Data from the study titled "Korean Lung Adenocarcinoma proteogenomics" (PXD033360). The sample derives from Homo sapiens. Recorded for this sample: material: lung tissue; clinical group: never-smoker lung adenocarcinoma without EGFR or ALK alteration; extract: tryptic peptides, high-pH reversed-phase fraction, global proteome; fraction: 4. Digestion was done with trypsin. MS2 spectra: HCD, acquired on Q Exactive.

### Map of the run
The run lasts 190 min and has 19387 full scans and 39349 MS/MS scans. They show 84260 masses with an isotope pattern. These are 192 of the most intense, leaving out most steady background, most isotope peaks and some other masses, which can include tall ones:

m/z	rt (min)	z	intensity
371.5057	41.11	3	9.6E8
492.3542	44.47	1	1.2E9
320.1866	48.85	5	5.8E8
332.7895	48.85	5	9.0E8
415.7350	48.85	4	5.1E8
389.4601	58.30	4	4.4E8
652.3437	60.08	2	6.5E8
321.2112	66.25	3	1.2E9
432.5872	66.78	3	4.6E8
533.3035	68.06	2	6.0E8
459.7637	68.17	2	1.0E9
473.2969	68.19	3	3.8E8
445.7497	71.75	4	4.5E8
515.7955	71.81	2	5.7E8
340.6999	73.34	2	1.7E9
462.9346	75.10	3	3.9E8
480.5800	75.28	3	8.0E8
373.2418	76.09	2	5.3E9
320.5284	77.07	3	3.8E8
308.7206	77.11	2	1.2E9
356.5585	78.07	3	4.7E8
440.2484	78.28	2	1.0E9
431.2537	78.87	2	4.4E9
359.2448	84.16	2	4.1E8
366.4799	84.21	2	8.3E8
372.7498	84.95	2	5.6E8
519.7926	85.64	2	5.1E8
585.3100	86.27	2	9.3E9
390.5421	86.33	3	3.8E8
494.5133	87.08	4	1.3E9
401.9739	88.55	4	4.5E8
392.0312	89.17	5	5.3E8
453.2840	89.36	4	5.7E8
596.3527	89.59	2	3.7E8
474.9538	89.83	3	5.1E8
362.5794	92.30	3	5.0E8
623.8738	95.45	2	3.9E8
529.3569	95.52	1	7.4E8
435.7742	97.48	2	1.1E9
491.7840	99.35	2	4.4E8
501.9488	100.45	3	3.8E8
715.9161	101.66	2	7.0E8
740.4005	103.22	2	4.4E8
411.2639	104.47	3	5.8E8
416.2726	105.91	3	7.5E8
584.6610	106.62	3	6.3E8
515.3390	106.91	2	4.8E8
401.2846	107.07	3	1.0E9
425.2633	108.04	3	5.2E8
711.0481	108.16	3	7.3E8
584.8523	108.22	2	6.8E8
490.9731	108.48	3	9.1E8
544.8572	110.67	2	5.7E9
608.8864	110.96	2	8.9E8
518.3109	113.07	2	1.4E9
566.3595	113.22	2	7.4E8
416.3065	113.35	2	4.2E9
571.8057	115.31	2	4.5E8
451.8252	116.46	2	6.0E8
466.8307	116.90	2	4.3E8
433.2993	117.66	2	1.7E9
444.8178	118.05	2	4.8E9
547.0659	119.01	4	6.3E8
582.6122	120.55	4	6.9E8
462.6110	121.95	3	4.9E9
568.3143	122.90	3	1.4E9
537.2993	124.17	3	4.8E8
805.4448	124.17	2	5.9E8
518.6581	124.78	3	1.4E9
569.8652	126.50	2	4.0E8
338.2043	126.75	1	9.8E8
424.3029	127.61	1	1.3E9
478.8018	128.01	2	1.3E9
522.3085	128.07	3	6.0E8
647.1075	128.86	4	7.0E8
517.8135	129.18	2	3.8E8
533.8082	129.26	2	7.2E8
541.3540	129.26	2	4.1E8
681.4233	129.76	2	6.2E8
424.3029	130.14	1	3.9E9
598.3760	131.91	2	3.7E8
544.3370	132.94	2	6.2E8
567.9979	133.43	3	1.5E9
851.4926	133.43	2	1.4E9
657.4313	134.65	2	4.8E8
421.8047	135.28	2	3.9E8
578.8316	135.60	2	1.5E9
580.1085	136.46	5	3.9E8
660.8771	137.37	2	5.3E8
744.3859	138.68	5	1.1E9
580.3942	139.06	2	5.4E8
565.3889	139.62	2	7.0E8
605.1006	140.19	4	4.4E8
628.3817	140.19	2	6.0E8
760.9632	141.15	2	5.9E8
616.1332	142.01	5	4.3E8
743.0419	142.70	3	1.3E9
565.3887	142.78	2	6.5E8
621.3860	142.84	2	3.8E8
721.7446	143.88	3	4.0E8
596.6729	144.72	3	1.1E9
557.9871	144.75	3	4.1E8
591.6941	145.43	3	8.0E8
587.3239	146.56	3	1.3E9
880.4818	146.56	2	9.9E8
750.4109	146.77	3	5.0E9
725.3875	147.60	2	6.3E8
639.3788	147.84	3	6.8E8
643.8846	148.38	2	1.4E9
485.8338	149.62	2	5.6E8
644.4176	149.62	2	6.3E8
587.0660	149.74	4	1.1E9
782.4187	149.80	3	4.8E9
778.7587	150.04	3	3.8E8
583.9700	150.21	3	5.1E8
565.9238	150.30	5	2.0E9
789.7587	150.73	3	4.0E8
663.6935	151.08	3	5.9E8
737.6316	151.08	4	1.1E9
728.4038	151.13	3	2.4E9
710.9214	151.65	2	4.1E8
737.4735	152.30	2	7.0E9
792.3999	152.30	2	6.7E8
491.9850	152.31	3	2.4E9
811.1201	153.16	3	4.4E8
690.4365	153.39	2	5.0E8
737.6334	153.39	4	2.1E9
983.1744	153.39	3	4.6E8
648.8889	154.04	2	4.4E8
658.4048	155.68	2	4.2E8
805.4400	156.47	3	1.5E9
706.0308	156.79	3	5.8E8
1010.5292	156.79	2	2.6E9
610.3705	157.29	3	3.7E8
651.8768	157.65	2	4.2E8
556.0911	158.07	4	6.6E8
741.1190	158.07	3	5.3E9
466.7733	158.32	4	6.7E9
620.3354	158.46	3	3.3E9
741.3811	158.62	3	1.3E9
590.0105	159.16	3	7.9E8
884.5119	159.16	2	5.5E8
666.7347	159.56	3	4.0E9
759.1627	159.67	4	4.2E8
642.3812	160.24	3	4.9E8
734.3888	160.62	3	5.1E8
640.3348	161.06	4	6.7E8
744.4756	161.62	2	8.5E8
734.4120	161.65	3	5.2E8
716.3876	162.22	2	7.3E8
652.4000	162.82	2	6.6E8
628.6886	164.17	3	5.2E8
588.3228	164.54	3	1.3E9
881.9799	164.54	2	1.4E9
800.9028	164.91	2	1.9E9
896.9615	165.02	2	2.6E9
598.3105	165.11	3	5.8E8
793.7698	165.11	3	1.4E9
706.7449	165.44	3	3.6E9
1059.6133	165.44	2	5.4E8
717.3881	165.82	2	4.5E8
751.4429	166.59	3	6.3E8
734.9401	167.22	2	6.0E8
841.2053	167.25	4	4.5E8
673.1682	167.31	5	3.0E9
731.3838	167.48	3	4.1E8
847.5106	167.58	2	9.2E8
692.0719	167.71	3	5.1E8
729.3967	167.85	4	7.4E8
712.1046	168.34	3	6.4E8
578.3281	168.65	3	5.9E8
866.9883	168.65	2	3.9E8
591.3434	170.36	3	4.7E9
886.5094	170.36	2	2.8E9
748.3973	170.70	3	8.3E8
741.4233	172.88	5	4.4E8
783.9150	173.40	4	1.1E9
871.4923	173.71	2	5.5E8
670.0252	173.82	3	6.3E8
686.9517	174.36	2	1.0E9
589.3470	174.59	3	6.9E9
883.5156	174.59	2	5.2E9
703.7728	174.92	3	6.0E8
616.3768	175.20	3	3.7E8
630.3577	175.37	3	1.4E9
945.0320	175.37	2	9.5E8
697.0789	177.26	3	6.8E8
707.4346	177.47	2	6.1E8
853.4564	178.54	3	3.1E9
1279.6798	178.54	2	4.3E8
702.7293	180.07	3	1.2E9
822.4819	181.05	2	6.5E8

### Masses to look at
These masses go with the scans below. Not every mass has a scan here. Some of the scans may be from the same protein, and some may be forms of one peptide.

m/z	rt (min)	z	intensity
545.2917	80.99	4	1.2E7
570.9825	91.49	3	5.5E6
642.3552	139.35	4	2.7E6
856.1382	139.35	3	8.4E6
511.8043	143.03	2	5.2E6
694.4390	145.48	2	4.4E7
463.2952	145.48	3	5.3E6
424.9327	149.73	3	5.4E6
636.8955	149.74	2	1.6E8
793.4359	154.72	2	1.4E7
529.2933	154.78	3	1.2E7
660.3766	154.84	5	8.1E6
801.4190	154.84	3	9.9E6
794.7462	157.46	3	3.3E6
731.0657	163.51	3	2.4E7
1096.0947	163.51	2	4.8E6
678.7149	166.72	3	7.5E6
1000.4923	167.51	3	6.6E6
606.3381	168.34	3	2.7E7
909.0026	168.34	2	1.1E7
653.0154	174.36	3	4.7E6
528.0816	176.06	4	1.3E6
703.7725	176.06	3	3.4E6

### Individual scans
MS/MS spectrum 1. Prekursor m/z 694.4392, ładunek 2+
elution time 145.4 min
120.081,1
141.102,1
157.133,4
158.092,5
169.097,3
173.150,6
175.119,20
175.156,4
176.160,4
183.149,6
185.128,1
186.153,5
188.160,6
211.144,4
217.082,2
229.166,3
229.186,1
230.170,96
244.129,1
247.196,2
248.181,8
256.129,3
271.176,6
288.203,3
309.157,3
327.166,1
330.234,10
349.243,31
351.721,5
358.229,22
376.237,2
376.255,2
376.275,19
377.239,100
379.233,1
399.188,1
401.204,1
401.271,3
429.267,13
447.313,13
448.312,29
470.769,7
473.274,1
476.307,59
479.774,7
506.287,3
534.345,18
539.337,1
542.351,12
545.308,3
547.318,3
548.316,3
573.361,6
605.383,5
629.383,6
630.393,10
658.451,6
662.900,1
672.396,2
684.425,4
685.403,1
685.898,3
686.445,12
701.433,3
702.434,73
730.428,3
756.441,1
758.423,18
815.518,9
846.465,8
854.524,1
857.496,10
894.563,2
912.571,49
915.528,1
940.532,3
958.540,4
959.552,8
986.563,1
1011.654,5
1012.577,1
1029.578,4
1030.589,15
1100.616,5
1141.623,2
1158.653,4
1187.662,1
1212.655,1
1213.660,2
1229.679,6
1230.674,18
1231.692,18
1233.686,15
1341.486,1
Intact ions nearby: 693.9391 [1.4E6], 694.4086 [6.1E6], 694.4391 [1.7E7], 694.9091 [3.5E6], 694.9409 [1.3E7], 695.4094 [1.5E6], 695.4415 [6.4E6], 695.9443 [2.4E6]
Peaks accounted for:
376.275  y1 +K(tmt)
447.313  y2 +A
534.345  y3 +S
605.383  y4 +A
702.434  y5 +P
351.721  y5²⁺
815.518  y6 +L
912.571  y7 +P
377.239  b1 +(tmt)-F
476.307  b2 +V
573.361  b3 +P
686.445  b4 +L
684.425  y5-H2O
685.403  y5-NH3
894.563  y7-H2O
349.243  a1
448.312  a2
658.451  a4
141.102  int(PA-CO)
169.097  int(PA)
183.149  int(PL-CO)
211.144  int(PL)
256.129  int(PAS)
327.166  int(PASA)
379.233  int(PLPA)
120.081  imm. F
230.170  tag ion
Match: (tmt)-FVPLPASAK(tmt)
Reliability: almost certain
Other possibilities: none found
Looks chimeric with: (tmt)-QALSEVTAALR, charge 2, m/z 694.41; its peaks: y1 175.119, y2 288.203, b2 429.267, b3 542.351, b4 629.383, y6 630.393, b5 758.423, y8 846.465, b6 857.496, b7 958.540, y9 959.552, b8 1029.578, y10 1030.589, b9 1100.616

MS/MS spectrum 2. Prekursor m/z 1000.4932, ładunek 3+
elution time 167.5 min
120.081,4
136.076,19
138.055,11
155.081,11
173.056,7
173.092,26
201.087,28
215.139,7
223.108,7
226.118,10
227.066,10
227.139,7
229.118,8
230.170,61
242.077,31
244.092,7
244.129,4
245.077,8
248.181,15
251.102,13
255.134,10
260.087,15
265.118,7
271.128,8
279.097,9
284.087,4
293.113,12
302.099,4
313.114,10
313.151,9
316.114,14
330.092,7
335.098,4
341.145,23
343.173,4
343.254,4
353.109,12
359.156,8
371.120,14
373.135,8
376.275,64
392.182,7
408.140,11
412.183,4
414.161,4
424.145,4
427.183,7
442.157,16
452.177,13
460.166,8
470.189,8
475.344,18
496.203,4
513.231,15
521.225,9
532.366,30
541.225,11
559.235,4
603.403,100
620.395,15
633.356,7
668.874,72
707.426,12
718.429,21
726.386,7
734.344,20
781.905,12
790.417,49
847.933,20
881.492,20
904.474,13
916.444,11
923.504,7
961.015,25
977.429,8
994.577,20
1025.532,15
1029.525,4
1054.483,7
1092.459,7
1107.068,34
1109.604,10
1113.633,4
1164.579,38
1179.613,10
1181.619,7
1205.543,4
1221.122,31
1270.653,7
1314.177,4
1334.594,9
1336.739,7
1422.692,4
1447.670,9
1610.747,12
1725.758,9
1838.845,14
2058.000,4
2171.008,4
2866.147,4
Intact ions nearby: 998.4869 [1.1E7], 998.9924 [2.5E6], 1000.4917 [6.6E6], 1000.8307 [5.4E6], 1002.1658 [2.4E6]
Peaks accounted for:
376.275  y1 +K(tmt)
475.344  y2 +V
532.366  y3 +G
603.403  y4 +A
718.429  y5 +D
881.492  y6 +Y
994.577  y7 +L
1109.604  y8 +D
633.356  y9²⁺ +R
1336.739  y10 +A
668.874  y10²⁺
726.386  y11²⁺ +D
790.417  y12²⁺ +Q
847.933  y13²⁺ +D
904.474  y14²⁺ +I
961.015  y15²⁺ +L
1025.532  y16²⁺ +E
1107.068  y17²⁺ +Y
1164.579  y18²⁺ +D
1221.122  y19²⁺ +I
1270.653  y20²⁺ +V
1314.177  y21²⁺ +S
201.087  b2 +AE
316.114  b3 +D
373.135  b4 +G
460.166  b5 +S
559.235  b6 +V
781.905  y12-NH3²⁺
442.157  b5-H2O
541.225  b6-H2O
173.092  a2
173.056  int(DG)
226.118  int(GSV-H2O)
227.066  int(ED-H2O)
229.118  int(ID)
242.077  int(DGS-H2O)
244.092  int(DQ)
244.129  int(GSV)
245.077  int(ED)
251.102  int(DY-CO)
260.087  int(DGS)
265.118  int(YE-CO)
279.097  int(DY)
284.087  int(EDG-H2O)
293.113  int(YE)
302.099  int(EDG)
343.173  int(DAR)
359.156  int(DGSV)
392.182  int(IDY)
408.140  int(DYE)
521.225  int(IDYE)
136.076  imm. Y
230.170  tag ion
Match: AEDGSVIDYELIDQDARDLYDAGVK(tmt)
Reliability: almost certain
Other possibilities: none found

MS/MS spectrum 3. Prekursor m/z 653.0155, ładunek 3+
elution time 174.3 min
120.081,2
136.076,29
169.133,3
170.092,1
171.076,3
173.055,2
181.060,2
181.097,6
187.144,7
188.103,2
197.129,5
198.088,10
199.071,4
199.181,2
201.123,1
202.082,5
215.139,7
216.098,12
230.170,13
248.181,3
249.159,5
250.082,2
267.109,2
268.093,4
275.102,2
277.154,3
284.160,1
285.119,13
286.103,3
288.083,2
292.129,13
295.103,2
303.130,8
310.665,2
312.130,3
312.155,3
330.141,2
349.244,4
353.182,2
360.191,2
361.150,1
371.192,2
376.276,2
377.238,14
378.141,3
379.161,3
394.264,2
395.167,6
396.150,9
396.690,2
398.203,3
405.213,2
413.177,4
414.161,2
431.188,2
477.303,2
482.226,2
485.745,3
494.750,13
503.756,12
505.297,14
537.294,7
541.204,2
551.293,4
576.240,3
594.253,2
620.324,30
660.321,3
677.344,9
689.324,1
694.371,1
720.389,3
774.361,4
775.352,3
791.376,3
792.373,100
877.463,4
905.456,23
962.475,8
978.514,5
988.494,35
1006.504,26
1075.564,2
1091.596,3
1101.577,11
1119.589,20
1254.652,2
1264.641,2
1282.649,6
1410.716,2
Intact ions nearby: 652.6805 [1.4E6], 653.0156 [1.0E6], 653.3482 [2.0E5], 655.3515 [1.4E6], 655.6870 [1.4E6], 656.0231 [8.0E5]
Peaks accounted for:
377.238  b1 +(tmt)-F
505.297  b2 +Q
620.324  b3 +D
677.344  b4 +G
792.373  b5 +D
905.456  b6 +L
1006.504  b7 +T
1119.589  b8 +L
1282.649  b9 +Y
1410.716  b10 +Q
660.321  b4-NH3
774.361  b5-H2O
775.352  b5-NH3
988.494  b7-H2O
1101.577  b8-H2O
1264.641  b9-H2O
349.244  a1
477.303  a2
877.463  a6
978.514  a7
1091.596  a8
1254.652  a9
173.055  int(DG)
187.144  int(LT-CO)
188.103  int(QS-CO)
197.129  int(LT-H2O)
198.088  int(QS-H2O)
202.082  int(SN)
215.139  int(LT)
216.098  int(QS)
249.159  int(LY-CO)
277.154  int(LY)
285.119  int(SNT-H2O)
288.083  int(DGD)
292.129  int(YQ)
303.130  int(SNT)
312.130  int(QSN-H2O)
330.141  int(QSN)
361.150  int(YQS-H2O)
379.161  int(YQS)
405.213  int(LYQ)
431.188  int(QSNT)
120.081  imm. F
136.076  imm. Y
230.170  tag ion
Match: (tmt)-FQDGDLTLYQSNTIL
Reliability: highly likely
Other possibilities: none found

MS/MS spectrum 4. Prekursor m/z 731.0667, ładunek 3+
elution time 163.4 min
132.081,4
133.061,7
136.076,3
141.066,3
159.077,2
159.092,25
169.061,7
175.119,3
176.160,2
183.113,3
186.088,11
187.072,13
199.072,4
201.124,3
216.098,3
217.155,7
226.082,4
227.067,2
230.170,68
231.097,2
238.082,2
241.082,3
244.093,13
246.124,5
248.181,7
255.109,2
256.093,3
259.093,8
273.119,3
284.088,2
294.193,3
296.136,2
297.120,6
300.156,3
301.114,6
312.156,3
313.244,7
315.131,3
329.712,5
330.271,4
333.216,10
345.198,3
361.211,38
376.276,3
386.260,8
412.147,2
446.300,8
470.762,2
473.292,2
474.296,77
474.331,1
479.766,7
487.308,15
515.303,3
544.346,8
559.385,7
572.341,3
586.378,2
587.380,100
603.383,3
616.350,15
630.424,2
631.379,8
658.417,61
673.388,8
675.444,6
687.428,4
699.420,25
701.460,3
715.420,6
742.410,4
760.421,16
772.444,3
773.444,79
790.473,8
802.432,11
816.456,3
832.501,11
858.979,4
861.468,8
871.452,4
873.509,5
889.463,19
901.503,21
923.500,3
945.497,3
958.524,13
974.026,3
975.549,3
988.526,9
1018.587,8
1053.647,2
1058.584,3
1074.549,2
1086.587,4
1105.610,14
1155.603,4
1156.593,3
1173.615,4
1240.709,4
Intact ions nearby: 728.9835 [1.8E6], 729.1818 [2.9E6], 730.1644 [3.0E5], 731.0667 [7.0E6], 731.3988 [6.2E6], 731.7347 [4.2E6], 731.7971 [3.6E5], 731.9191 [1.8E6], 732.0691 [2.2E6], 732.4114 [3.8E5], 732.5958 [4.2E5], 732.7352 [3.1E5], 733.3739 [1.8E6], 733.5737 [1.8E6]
Peaks accounted for:
217.155  y2 +VV
832.501  y5 +K(tmt)EE
1018.587  y6 +W
1105.610  y7 +S
361.211  b1 +(tmt)-M
474.296  b2 +L
587.380  b3 +L
658.417  b4 +A
773.444  b5 +D
901.503  b6 +Q
958.524  b7 +G
1086.587  b8 +Q
1173.615  b9 +S
858.979  b11²⁺ +WK(tmt)
923.500  b12²⁺ +E
1155.603  b9-H2O
1156.593  b9-NH3
333.216  a1
446.300  a2
559.385  a3
630.424  a4
873.509  a6
1058.584  a8
159.077  int(AD-CO)
186.088  int(QG)
187.072  int(AD)
216.098  int(QS)
231.097  int(EE-CO)
241.082  int(EE-H2O)
244.093  int(DQ)
255.109  int(GQS-H2O)
259.093  int(EE)
273.119  int(GQS)
300.156  int(LAD)
301.114  int(DQG)
315.131  int(ADQ)
487.308  int(K(tmt)E)
544.346  int(WK(tmt))
616.350  int(K(tmt)EE)
631.379  int(SWK(tmt))
673.388  int(WK(tmt)E)
715.420  int(K(tmt)EEV)
760.421  int(SWK(tmt)E)
802.432  int(WK(tmt)EE)
159.092  imm. W
230.170  tag ion
Match: (tmt)-MLLADQGQSWK(tmt)EEVV
Reliability: almost certain
Other possibilities: none found

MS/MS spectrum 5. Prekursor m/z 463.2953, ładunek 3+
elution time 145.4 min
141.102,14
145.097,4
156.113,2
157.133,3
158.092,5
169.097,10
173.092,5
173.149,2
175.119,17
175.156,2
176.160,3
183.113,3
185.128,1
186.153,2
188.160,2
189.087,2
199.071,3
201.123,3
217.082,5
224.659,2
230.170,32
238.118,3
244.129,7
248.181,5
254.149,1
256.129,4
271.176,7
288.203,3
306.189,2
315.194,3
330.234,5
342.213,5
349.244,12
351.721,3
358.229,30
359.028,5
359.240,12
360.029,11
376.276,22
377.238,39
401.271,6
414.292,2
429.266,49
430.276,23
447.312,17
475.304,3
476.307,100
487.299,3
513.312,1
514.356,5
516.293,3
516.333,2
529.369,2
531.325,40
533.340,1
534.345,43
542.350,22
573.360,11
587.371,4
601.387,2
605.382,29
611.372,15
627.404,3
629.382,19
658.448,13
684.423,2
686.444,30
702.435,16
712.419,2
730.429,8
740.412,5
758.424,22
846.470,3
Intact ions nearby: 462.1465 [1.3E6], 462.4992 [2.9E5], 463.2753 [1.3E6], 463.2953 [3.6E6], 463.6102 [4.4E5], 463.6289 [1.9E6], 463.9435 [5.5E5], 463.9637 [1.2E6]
Same neutral mass as scan 1, in a different charge state and at about the same time. The peaks in common include scan 1's b3, b4, y1, y2, y3, y4, y5 and y5²⁺.
Peaks accounted for:
376.276  y1 +K(tmt)
447.312  y2 +A
534.345  y3 +S
605.382  y4 +A
702.435  y5 +P
351.721  y5²⁺
377.238  b1 +(tmt)-F
476.307  b2 +V
573.360  b3 +P
686.444  b4 +L
516.333  y3-H2O
587.371  y4-H2O
684.423  y5-H2O
349.244  a1
658.448  a4
141.102  int(PA-CO)
169.097  int(PA)
238.118  int(PAS-H2O)
256.129  int(PAS)
230.170  tag ion
Match: (tmt)-FVPLPASAK(tmt)
Reliability: almost certain
Other possibilities: none found

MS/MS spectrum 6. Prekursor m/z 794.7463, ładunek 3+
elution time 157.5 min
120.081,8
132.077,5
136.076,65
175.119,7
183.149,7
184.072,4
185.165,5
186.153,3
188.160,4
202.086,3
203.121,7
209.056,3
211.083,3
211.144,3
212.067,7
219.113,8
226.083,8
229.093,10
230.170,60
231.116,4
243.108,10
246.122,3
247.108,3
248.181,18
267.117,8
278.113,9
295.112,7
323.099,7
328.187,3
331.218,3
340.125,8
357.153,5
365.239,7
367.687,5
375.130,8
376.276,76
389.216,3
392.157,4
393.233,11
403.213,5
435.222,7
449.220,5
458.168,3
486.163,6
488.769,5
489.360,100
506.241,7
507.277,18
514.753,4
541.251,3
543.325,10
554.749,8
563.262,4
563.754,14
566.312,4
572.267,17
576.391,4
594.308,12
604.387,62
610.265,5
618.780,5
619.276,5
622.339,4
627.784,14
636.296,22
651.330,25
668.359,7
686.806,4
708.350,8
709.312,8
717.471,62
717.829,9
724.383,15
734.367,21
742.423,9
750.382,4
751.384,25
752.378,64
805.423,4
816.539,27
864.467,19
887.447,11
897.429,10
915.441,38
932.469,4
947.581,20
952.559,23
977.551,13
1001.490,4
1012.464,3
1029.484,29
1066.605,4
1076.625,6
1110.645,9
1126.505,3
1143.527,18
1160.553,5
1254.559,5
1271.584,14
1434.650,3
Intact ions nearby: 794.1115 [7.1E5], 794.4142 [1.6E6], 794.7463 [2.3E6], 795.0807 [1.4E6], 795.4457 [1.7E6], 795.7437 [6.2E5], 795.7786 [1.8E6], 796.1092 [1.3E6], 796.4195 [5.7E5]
Peaks accounted for:
376.276  y1 +K(tmt)
489.360  y2 +L
604.387  y3 +D
717.471  y4 +L
816.539  y5 +V
947.581  y6 +M
1110.645  y7 +Y
393.233  b1 +(tmt)-Y
507.277  b2 +N
594.308  b3 +S
651.330  b4 +G
752.378  b5 +T
915.441  b6 +Y
1029.484  b7 +N
1143.527  b8 +N
1271.584  b9 +Q
1434.650  b10 +Y
668.359  y9-NH3²⁺
734.367  b5-H2O
897.429  b6-H2O
1012.464  b7-NH3
1126.505  b8-NH3
1254.559  b9-NH3
365.239  a1
566.312  a3
724.383  a5
887.447  a6
1001.490  a7
203.121  int(MV-CO)
229.093  int(NN)
231.116  int(MV)
243.108  int(NQ)
267.117  int(YM-CO)
278.113  int(YN)
295.112  int(YM)
328.187  int(VLD)
357.153  int(NNQ)
392.157  int(YNN)
136.076  imm. Y
230.170  tag ion
Match: (tmt)-YNSGTYNNQYMVLDLK(tmt) at M+1
Reliability: almost certain
Other possibilities: none found

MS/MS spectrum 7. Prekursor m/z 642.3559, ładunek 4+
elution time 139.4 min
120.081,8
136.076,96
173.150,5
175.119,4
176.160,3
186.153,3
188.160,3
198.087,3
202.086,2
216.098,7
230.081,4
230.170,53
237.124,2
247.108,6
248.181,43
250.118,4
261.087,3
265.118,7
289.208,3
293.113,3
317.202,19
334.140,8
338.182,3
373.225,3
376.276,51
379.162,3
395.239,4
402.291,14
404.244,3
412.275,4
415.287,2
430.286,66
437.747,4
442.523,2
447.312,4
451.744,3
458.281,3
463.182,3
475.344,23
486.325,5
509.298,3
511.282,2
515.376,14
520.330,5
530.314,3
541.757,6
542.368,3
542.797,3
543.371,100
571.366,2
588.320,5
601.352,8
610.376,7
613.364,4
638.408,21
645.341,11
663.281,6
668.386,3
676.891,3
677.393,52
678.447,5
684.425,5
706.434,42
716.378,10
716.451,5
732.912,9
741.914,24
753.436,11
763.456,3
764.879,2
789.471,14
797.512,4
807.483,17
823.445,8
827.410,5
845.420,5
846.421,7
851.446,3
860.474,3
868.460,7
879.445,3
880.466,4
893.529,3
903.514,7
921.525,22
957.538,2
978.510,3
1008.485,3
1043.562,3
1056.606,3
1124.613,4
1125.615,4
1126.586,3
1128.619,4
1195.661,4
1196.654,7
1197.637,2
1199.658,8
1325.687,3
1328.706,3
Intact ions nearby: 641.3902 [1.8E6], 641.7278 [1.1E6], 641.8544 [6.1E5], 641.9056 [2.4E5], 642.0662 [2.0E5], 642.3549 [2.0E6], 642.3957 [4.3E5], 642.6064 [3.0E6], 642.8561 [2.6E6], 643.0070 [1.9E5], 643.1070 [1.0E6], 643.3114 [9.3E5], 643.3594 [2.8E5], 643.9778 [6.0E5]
Peaks accounted for:
376.276  y1 +K(tmt)
475.344  y2 +V
638.408  y3 +Y
753.436  y4 +D
868.460  y5 +D
613.364  y6²⁺ +K(tmt)
677.393  y8²⁺ +AG
741.914  y9²⁺ +E
823.445  y10²⁺ +Y
880.466  y11²⁺ +N
1125.615  y15²⁺
317.202  b1 +(tmt)-S
430.286  b2 +L
543.371  b3 +I
706.434  b4 +Y
807.483  b5 +T
921.525  b6 +N
668.386  y8-H2O²⁺
732.912  y9-H2O²⁺
412.275  b2-H2O
789.471  b5-H2O
903.514  b6-H2O
289.208  a1
402.291  a2
515.376  a3
893.529  a6
198.087  int(TN-H2O)
216.098  int(TN)
237.124  int(YT-CO)
247.108  int(YT-H2O)
265.118  int(YT)
293.113  int(YE)
379.162  int(YTN)
415.287  int(GK(tmt))
486.325  int(AGK(tmt))
530.314  int(GK(tmt)D)
588.320  int(K(tmt)DD)
601.352  int(AGK(tmt)D)
645.341  int(GK(tmt)DD)
136.076  imm. Y
230.170  tag ion
Match: (tmt)-SLIYTNYEAGK(tmt)DDYVK(tmt)
Reliability: almost certain
Other possibilities: none found

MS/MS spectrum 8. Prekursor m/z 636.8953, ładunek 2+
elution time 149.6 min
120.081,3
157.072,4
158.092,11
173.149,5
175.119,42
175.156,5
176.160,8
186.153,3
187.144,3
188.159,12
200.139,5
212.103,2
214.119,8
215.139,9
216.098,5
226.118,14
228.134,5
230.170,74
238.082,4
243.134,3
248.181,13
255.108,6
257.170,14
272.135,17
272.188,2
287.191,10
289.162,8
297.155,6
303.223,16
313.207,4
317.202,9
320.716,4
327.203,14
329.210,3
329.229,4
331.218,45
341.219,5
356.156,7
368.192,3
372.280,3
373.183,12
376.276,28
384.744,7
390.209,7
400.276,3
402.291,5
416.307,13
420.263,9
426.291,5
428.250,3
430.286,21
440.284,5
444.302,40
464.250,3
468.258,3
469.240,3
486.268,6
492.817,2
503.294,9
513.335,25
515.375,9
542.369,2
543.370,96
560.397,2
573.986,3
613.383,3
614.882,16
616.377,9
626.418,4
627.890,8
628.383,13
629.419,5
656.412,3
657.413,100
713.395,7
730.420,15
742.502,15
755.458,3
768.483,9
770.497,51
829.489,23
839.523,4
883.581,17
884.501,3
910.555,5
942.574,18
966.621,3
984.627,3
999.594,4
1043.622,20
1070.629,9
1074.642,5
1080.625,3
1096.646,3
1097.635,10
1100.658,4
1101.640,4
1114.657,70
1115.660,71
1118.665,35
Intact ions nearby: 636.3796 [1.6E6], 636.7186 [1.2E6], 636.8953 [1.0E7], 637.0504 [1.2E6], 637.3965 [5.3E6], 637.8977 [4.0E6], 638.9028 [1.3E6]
Peaks accounted for:
175.119  y1 +R
289.162  y2 +N
390.209  y3 +T
503.294  y4 +L
616.377  y5 +I
730.420  y6 +N
829.489  y7 +V
942.574  y8 +I
331.218  b1 +(tmt)-T
444.302  b2 +I
543.370  b3 +V
657.413  b4 +N
770.497  b5 +I
883.581  b6 +L
984.627  b7 +T
158.092  y1-NH3
272.135  y2-NH3
373.183  y3-NH3
486.268  y4-NH3
713.395  y6-NH3
426.291  b2-H2O
966.621  b7-H2O
303.223  a1
416.307  a2
515.375  a3
629.419  a4
742.502  a5
627.890  p-H2O²⁺
628.383  p-NH3²⁺
187.144  int(LT-CO)
200.139  int(NI-CO)
214.119  int(VN)
215.139  int(LT)
216.098  int(TN)
228.134  int(NI)
327.203  int(IVN)
341.219  int(NIL)
440.284  int(IVNI)
230.170  tag ion
Match: (tmt)-TIVNILTNR
Reliability: almost certain
Other possibilities: none found

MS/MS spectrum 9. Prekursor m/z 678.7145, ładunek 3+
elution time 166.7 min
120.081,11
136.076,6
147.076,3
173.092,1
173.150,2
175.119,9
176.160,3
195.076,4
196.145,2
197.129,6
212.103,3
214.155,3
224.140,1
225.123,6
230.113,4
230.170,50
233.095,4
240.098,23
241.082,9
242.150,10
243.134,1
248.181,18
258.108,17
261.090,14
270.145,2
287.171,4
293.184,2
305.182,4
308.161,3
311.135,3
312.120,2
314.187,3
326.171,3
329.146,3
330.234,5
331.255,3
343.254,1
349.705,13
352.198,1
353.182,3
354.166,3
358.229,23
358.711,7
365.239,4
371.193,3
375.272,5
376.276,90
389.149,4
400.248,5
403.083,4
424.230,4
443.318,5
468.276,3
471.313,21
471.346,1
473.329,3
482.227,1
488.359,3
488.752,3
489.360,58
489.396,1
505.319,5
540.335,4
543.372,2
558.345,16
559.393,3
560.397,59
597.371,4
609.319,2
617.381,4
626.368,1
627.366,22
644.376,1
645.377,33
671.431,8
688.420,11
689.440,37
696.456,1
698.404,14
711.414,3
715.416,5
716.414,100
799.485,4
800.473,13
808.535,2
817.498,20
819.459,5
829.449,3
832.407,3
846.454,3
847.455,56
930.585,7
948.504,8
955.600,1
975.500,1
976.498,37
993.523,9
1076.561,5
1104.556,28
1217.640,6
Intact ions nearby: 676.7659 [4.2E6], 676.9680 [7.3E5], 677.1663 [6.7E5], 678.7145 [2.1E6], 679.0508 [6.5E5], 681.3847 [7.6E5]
Peaks accounted for:
376.276  y1 +K(tmt)
489.360  y2 +L
560.397  y3 +A
689.440  y4 +E
817.498  y5 +Q
930.585  y6 +L
358.229  b1 +(tmt)-Q
471.313  b2 +I
558.345  b3 +S
645.377  b4 +S
716.414  b5 +A
847.455  b6 +M
976.498  b7 +E
1104.556  b8 +Q
1217.640  b9 +L
471.346  y2-H2O
543.372  y3-NH3
671.431  y4-H2O
799.485  y5-H2O
800.473  y5-NH3
400.248  y5-H2O²⁺
540.335  b3-H2O
627.366  b4-H2O
698.404  b5-H2O
829.449  b6-H2O
330.234  a1
443.318  a2
617.381  a4
688.420  a5
819.459  a6
948.504  a7
1076.561  a8
214.155  int(QL-CO)
230.113  int(EQ-CO)
233.095  int(ME-CO)
240.098  int(EQ-H2O)
242.150  int(QL)
258.108  int(EQ)
261.090  int(ME)
311.135  int(QEA-H2O)
329.146  int(QEA)
353.182  int(EQL-H2O)
371.193  int(EQL)
389.149  int(MEQ)
230.170  tag ion
Match: (tmt)-QISSAMEQLQEALK(tmt)
Reliability: almost certain
Other possibilities: none found

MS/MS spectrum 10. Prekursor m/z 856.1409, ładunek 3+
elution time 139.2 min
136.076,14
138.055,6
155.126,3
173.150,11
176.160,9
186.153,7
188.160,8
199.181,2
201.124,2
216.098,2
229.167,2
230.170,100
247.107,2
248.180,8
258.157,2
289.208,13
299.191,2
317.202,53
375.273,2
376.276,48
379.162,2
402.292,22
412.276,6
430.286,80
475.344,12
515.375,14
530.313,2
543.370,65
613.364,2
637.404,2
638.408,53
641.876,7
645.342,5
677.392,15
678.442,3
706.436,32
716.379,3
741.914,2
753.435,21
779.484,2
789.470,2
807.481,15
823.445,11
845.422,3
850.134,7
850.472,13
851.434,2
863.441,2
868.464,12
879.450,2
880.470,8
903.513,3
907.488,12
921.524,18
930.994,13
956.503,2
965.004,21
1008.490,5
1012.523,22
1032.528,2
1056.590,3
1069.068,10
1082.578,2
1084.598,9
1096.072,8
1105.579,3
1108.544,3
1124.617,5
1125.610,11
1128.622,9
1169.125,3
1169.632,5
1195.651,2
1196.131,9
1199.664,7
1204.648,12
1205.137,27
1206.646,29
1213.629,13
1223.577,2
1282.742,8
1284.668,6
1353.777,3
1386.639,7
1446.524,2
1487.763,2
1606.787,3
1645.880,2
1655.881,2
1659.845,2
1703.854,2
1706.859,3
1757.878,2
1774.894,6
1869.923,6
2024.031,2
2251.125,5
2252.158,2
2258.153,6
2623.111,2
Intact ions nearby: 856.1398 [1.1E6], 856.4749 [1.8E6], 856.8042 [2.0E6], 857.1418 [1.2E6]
Same neutral mass as scan 7, in a different charge state and at about the same time. Recurring here: scan 7's y4, y5, y6²⁺, y8²⁺, y9²⁺, y10²⁺, y11²⁺ and y15²⁺.
Peaks accounted for:
376.276  y1 +K(tmt)
475.344  y2 +V
638.408  y3 +Y
753.435  y4 +D
868.464  y5 +D
613.364  y6²⁺ +K(tmt)
1282.742  y7 +G
641.876  y7²⁺
1353.777  y8 +A
677.392  y8²⁺
741.914  y9²⁺ +E
1645.880  y10 +Y
823.445  y10²⁺
880.470  y11²⁺ +N
930.994  y12²⁺ +T
2024.031  y13 +Y
1012.523  y13²⁺
1069.068  y14²⁺ +I
1125.610  y15²⁺ +L
317.202  b1 +(tmt)-S
430.286  b2 +L
543.370  b3 +I
706.436  b4 +Y
807.481  b5 +T
921.524  b6 +N
1084.598  b7 +Y
1213.629  b8 +E
1284.668  b9 +A
907.488  b12²⁺ +GK(tmt)D
965.004  b13²⁺ +D
1096.072  b15²⁺ +YV
851.434  y5-NH3
412.276  b2-H2O
789.470  b5-H2O
903.513  b6-H2O
289.208  a1
402.292  a2
515.375  a3
678.442  a4
779.484  a5
1056.590  a7
850.134  p-H2O³⁺
216.098  int(TN)
379.162  int(YTN)
530.313  int(GK(tmt)D)
645.342  int(GK(tmt)DD)
136.076  imm. Y
230.170  tag ion
850.472  p-H2O³⁺ M+1
Match: (tmt)-SLIYTNYEAGK(tmt)DDYVK(tmt)
Reliability: almost certain
Other possibilities: none found

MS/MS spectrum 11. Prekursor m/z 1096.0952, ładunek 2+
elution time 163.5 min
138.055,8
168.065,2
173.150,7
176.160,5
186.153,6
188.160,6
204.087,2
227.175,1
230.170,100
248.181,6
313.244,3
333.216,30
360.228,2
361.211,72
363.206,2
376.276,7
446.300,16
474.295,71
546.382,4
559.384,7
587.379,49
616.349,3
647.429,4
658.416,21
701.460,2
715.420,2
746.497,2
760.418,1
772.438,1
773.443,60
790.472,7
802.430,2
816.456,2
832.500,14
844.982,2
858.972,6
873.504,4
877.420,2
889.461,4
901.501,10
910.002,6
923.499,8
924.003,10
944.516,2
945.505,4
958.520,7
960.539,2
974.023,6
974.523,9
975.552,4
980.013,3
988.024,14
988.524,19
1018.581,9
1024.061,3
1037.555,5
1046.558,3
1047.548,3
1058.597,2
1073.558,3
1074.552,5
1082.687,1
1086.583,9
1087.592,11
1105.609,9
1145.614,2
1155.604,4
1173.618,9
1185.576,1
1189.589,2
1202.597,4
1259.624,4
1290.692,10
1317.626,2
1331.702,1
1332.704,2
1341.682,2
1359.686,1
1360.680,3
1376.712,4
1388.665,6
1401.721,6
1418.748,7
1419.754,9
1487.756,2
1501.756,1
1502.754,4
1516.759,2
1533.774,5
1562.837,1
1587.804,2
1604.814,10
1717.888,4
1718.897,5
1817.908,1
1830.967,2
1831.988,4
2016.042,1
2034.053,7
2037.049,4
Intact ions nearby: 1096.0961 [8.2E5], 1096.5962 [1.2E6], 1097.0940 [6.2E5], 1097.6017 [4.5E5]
The same neutral mass as scan 4, at another charge and at about the same time. Recurring here: that scan's b7, b8, b9, b11²⁺, b12²⁺, y5, y6 and y7.
Peaks accounted for:
832.500  y5
1018.581  y6 +W
1105.609  y7 +S
1290.692  y9 +GQ
1418.748  y10 +Q
1533.774  y11 +D
1604.814  y12 +A
1717.888  y13 +L
1830.967  y14 +L
361.211  b1 +(tmt)-M
474.295  b2 +L
587.379  b3 +L
658.416  b4 +A
773.443  b5 +D
901.501  b6 +Q
958.520  b7 +G
1086.583  b8 +Q
1173.618  b9 +S
1359.686  b10 +W
858.972  b11²⁺ +K(tmt)
923.499  b12²⁺ +E
988.024  b13²⁺ +E
1037.555  b14²⁺ +V
1401.721  y10-NH3
1516.759  y11-NH3
1155.604  b9-H2O
1341.682  b10-H2O
333.216  a1
446.300  a2
559.384  a3
873.504  a6
1145.614  a9
1331.702  a10
1087.592  p-NH3²⁺
227.175  int(LL)
616.349  int(K(tmt)EE)
715.420  int(K(tmt)EEV)
760.418  int(SWK(tmt)E)
802.430  int(WK(tmt)EE)
230.170  tag ion
924.003  b12²⁺ M+1
988.524  b13²⁺ M+1
1332.704  a10 M+1
1419.754  y10 M+1
1718.897  y13 M+1
Match: (tmt)-MLLADQGQSWK(tmt)EEVV
Reliability: almost certain
Other possibilities: none found

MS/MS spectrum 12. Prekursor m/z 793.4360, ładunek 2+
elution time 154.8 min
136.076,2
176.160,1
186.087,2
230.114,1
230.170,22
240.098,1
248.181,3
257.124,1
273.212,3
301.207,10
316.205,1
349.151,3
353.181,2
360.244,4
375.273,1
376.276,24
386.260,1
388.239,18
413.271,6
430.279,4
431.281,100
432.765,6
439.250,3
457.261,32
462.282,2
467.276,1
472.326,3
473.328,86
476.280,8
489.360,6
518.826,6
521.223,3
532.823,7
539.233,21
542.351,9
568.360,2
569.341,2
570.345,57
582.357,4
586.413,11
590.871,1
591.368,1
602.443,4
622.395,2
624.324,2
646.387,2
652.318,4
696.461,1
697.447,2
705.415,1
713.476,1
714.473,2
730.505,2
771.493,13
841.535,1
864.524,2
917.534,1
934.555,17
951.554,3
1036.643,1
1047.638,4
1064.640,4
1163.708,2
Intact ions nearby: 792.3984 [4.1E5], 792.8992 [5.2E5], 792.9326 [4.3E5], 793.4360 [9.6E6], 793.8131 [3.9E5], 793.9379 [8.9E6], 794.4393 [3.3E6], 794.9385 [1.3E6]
Peaks accounted for:
376.276  y1 +K(tmt)
473.328  y2 +P
586.413  y3 +L
714.473  y4 +Q
771.493  y5 +G
934.555  y6 +Y
1047.638  y7 +L
301.207  b1 +(tmt)-A
388.239  b2 +S
539.233  b3 +C(triox)
652.318  b4 +L
696.461  y4-H2O
697.447  y4-NH3
917.534  y6-NH3
521.223  b3-H2O
273.212  a1
360.244  a2
624.324  a4
186.087  int(GQ)
349.151  int(YGQ)
136.076  imm. Y
230.170  tag ion
Match: (tmt)-ASC(triox)LYGQLPK(tmt)
Reliability: highly likely
Other possibilities: none found

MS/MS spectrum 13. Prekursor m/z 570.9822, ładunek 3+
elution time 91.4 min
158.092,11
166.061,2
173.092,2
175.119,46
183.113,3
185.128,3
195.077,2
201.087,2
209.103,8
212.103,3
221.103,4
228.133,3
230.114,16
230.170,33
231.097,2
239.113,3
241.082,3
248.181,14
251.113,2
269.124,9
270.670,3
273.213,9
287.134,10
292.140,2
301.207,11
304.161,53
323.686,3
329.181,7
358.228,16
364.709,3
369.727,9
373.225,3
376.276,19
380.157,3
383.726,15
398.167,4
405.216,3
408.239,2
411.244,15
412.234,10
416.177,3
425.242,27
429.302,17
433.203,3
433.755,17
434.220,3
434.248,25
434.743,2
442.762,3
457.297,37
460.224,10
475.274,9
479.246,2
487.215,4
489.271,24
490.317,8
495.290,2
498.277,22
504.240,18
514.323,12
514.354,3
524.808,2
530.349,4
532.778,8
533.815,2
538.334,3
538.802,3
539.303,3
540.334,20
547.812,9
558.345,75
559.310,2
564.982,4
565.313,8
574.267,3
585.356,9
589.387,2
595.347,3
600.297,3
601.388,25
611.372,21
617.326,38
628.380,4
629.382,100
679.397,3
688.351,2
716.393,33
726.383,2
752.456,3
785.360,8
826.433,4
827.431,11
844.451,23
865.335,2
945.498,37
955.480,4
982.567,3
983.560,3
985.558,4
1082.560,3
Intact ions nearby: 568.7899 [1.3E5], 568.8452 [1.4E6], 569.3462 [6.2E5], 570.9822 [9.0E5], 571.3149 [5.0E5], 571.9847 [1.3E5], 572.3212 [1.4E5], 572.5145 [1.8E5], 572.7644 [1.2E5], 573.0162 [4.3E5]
Peaks accounted for:
175.119  y1 +R
304.161  y2 +E
433.203  y3 +E
504.240  y4 +A
617.326  y5 +L
716.393  y6 +V
844.451  y7 +Q
945.498  y8 +T
1082.560  y9 +H
301.207  b1 +(tmt)-A
358.228  b2 +G
457.297  b3 +V
558.345  b4 +T
629.382  b5 +A
383.726  b6²⁺ +H
434.248  b7²⁺ +T
498.277  b8²⁺ +Q
547.812  b9²⁺ +V
158.092  y1-NH3
287.134  y2-NH3
416.177  y3-NH3
487.215  y4-NH3
600.297  y5-NH3
827.431  y7-NH3
532.778  y9-H2O²⁺
540.334  b4-H2O
611.372  b5-H2O
425.242  b7-H2O²⁺
489.271  b8-H2O²⁺
538.802  b9-H2O²⁺
539.303  b9-NH3²⁺
595.347  b10-H2O²⁺
273.213  a1
429.302  a3
530.349  a4
601.388  a5
564.982  p-H2O³⁺
173.092  int(TA)
185.128  int(LA)
201.087  int(AE)
209.103  int(AH)
212.103  int(TQ-H2O)
221.103  int(HT-H2O)
228.133  int(QV)
230.114  int(TQ)
239.113  int(HT)
329.181  int(TQV)
230.170  tag ion
565.313  p-H2O³⁺ M+1
Match: (tmt)-AGVTAHTQVLAEER
Reliability: almost certain
Other possibilities: none found

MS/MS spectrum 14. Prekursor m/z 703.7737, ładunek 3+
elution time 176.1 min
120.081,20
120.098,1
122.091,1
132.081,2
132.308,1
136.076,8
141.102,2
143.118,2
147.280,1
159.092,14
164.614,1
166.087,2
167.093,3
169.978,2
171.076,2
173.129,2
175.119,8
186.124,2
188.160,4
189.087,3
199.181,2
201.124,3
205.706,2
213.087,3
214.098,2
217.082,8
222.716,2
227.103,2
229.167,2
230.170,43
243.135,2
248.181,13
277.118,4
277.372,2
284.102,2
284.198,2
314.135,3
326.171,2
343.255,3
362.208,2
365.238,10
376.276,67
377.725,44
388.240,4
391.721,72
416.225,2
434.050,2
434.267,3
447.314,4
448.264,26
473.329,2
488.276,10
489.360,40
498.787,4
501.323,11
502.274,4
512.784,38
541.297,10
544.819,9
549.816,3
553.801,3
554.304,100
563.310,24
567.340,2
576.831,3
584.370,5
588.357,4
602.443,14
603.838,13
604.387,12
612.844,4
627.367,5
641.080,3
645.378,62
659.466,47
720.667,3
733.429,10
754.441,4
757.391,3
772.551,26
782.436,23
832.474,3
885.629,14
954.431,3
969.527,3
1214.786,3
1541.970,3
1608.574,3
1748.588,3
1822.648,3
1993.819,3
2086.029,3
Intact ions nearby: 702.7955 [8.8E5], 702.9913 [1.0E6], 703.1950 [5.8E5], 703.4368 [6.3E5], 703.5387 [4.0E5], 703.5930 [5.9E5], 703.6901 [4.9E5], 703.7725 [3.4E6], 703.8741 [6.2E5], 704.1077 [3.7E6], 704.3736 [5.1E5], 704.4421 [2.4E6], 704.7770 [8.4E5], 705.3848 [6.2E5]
Peaks accounted for:
376.276  y1 +K(tmt)
489.360  y2 +L
602.443  y3 +L
659.466  y4 +G
772.551  y5 +L
885.629  y6 +I
1214.786  y9 +ETV
388.240  b2 +(tmt)-SA
501.323  b3 +L
588.357  b4 +S
645.378  b5 +G
782.436  b6 +H
391.721  b6²⁺
448.264  b7²⁺ +L
512.784  b8²⁺ +E
563.310  b9²⁺ +T
612.844  b10²⁺ +V
754.441  b13²⁺ +ILG
627.367  b5-H2O
554.304  b9-H2O²⁺
603.838  b10-H2O²⁺
473.329  a3
173.129  int(LS-CO)
201.124  int(LS)
243.135  int(LE)
284.198  int(ILG)
230.170  tag ion
Match: (tmt)-SALSGHLETVILGLLK(tmt)
Reliability: almost certain
Other possibilities: none found

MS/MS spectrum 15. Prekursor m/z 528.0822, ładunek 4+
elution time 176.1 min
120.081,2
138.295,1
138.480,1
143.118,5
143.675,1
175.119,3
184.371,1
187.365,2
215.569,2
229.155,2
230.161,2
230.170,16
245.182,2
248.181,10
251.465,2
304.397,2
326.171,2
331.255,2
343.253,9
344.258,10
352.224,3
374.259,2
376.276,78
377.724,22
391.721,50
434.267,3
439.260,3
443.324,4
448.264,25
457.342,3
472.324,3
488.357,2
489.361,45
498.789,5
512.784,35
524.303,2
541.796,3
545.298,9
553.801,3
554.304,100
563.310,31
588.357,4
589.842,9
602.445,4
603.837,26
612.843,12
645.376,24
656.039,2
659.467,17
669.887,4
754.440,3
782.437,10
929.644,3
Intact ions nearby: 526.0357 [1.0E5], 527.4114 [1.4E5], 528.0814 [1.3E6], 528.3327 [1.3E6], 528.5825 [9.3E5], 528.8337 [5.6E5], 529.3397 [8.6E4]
The same neutral mass as scan 14, at another charge and at about the same time. Shared peaks include scan 14's b8²⁺, b9²⁺, b10²⁺, b13²⁺, y1, y2, y3 and y4.
Peaks accounted for:
376.276  y1 +K(tmt)
489.361  y2 +L
245.182  y2²⁺
602.445  y3 +L
659.467  y4 +G
443.324  y6²⁺ +IL
588.357  b4
645.376  b5 +G
782.437  b6 +H
391.721  b6²⁺
448.264  b7²⁺ +L
512.784  b8²⁺ +E
563.310  b9²⁺ +T
612.843  b10²⁺ +V
754.440  b13²⁺ +ILG
439.260  b7-H2O²⁺
554.304  b9-H2O²⁺
603.837  b10-H2O²⁺
230.170  tag ion
Match: (tmt)-SALSGHLETVILGLLK(tmt)
Reliability: almost certain
Other possibilities: none found

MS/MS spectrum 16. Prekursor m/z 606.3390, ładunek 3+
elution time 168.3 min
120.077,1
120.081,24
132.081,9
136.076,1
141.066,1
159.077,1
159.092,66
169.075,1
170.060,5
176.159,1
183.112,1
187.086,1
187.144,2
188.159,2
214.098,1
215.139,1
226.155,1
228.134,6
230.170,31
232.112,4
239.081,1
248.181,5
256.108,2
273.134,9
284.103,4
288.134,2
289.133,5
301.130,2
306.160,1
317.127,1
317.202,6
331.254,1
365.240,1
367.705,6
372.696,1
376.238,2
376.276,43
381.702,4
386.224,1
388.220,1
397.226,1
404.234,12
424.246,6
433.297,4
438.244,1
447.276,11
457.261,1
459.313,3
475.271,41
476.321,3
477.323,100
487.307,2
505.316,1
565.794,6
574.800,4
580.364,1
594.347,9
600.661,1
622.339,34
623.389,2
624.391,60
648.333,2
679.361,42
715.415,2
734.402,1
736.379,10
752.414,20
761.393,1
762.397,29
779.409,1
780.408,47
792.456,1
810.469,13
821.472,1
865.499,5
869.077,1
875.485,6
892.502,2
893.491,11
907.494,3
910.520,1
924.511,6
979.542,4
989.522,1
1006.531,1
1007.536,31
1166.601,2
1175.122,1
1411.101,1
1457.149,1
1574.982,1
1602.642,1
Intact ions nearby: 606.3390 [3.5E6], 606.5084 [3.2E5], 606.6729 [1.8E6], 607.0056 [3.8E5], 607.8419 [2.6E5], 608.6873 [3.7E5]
Peaks accounted for:
376.276  y1 +K(tmt)
477.323  y2 +T
624.391  y3 +F
810.469  y4 +W
924.511  y5 +N
317.202  b1 +(tmt)-S
404.234  b2 +S
475.271  b3 +A
622.339  b4 +F
679.361  b5 +G
780.408  b6 +T
893.491  b7 +L
1007.536  b8 +N
459.313  y2-H2O
792.456  y4-H2O
397.226  y4-NH3²⁺
907.494  y5-NH3
386.224  b2-H2O
457.261  b3-H2O
762.397  b6-H2O
875.485  b7-H2O
989.522  b8-H2O
376.238  a2
447.276  a3
594.347  a4
752.414  a6
865.499  a7
979.542  a8
600.661  p-NH3³⁺
141.066  int(SA-H2O)
159.077  int(SA)
187.144  int(TL-CO)
215.139  int(TL)
228.134  int(LN)
273.134  int(NW-CO)
301.130  int(NW)
120.081  imm. F
159.092  imm. W
230.170  tag ion
Match: (tmt)-SSAFGTLNWFTK(tmt)
Reliability: almost certain
Other possibilities: none found

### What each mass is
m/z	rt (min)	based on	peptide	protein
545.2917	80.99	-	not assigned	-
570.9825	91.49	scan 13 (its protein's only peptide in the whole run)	(tmt)-AGVTAHTQVLAEER	SEMA3B (rests on one peptide)
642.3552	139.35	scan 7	(tmt)-SLIYTNYEAGK(tmt)DDYVK(tmt)	GSTP1
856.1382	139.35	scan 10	(tmt)-SLIYTNYEAGK(tmt)DDYVK(tmt)	GSTP1
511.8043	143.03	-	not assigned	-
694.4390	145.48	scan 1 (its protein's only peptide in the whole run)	(tmt)-FVPLPASAK(tmt)	TAPBP (rests on one peptide)
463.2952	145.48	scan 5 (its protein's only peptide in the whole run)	(tmt)-FVPLPASAK(tmt)	TAPBP (rests on one peptide)
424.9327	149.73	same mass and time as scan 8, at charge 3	(tmt)-TIVNILTNR	ANXA2
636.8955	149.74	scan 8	(tmt)-TIVNILTNR	ANXA2
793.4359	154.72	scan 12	(tmt)-ASC(triox)LYGQLPK(tmt)	GSTP1
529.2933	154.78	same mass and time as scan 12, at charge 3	(tmt)-ASC(triox)LYGQLPK(tmt)	GSTP1
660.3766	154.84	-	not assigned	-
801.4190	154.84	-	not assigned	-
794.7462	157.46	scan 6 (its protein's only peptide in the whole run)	(tmt)-YNSGTYNNQYMVLDLK(tmt) at M+1	PLBD1 (rests on one peptide)
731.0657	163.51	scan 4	(tmt)-MLLADQGQSWK(tmt)EEVV	GSTP1
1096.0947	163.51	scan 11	(tmt)-MLLADQGQSWK(tmt)EEVV	GSTP1
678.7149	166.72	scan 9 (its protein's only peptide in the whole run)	(tmt)-QISSAMEQLQEALK(tmt)	TTC7A (rests on one peptide)
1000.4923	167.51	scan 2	AEDGSVIDYELIDQDARDLYDAGVK(tmt)	ANXA2
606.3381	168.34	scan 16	(tmt)-SSAFGTLNWFTK(tmt)	ANO6
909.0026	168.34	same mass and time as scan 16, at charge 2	(tmt)-SSAFGTLNWFTK(tmt)	ANO6
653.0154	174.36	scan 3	(tmt)-FQDGDLTLYQSNTIL	GSTP1
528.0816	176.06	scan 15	(tmt)-SALSGHLETVILGLLK(tmt)	ANXA2 (or a close relative)
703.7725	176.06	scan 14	(tmt)-SALSGHLETVILGLLK(tmt)	ANXA2 (or a close relative)

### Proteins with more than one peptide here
- Scans 2, 8, 14 and 15: 3 peptides of Annexin A2 (ANXA2, P07355). These scans cover residues 55-63, 89-104 and 180-204 of its 339 residues. 1 of the peptides could also come from a close relative.
- Scans 3, 4, 7, 10, 11 and 12: 4 peptides of Glutathione S-transferase P (GSTP1, P09211). These scans cover residues 20-34, 46-70 and 106-121 of its 210 residues.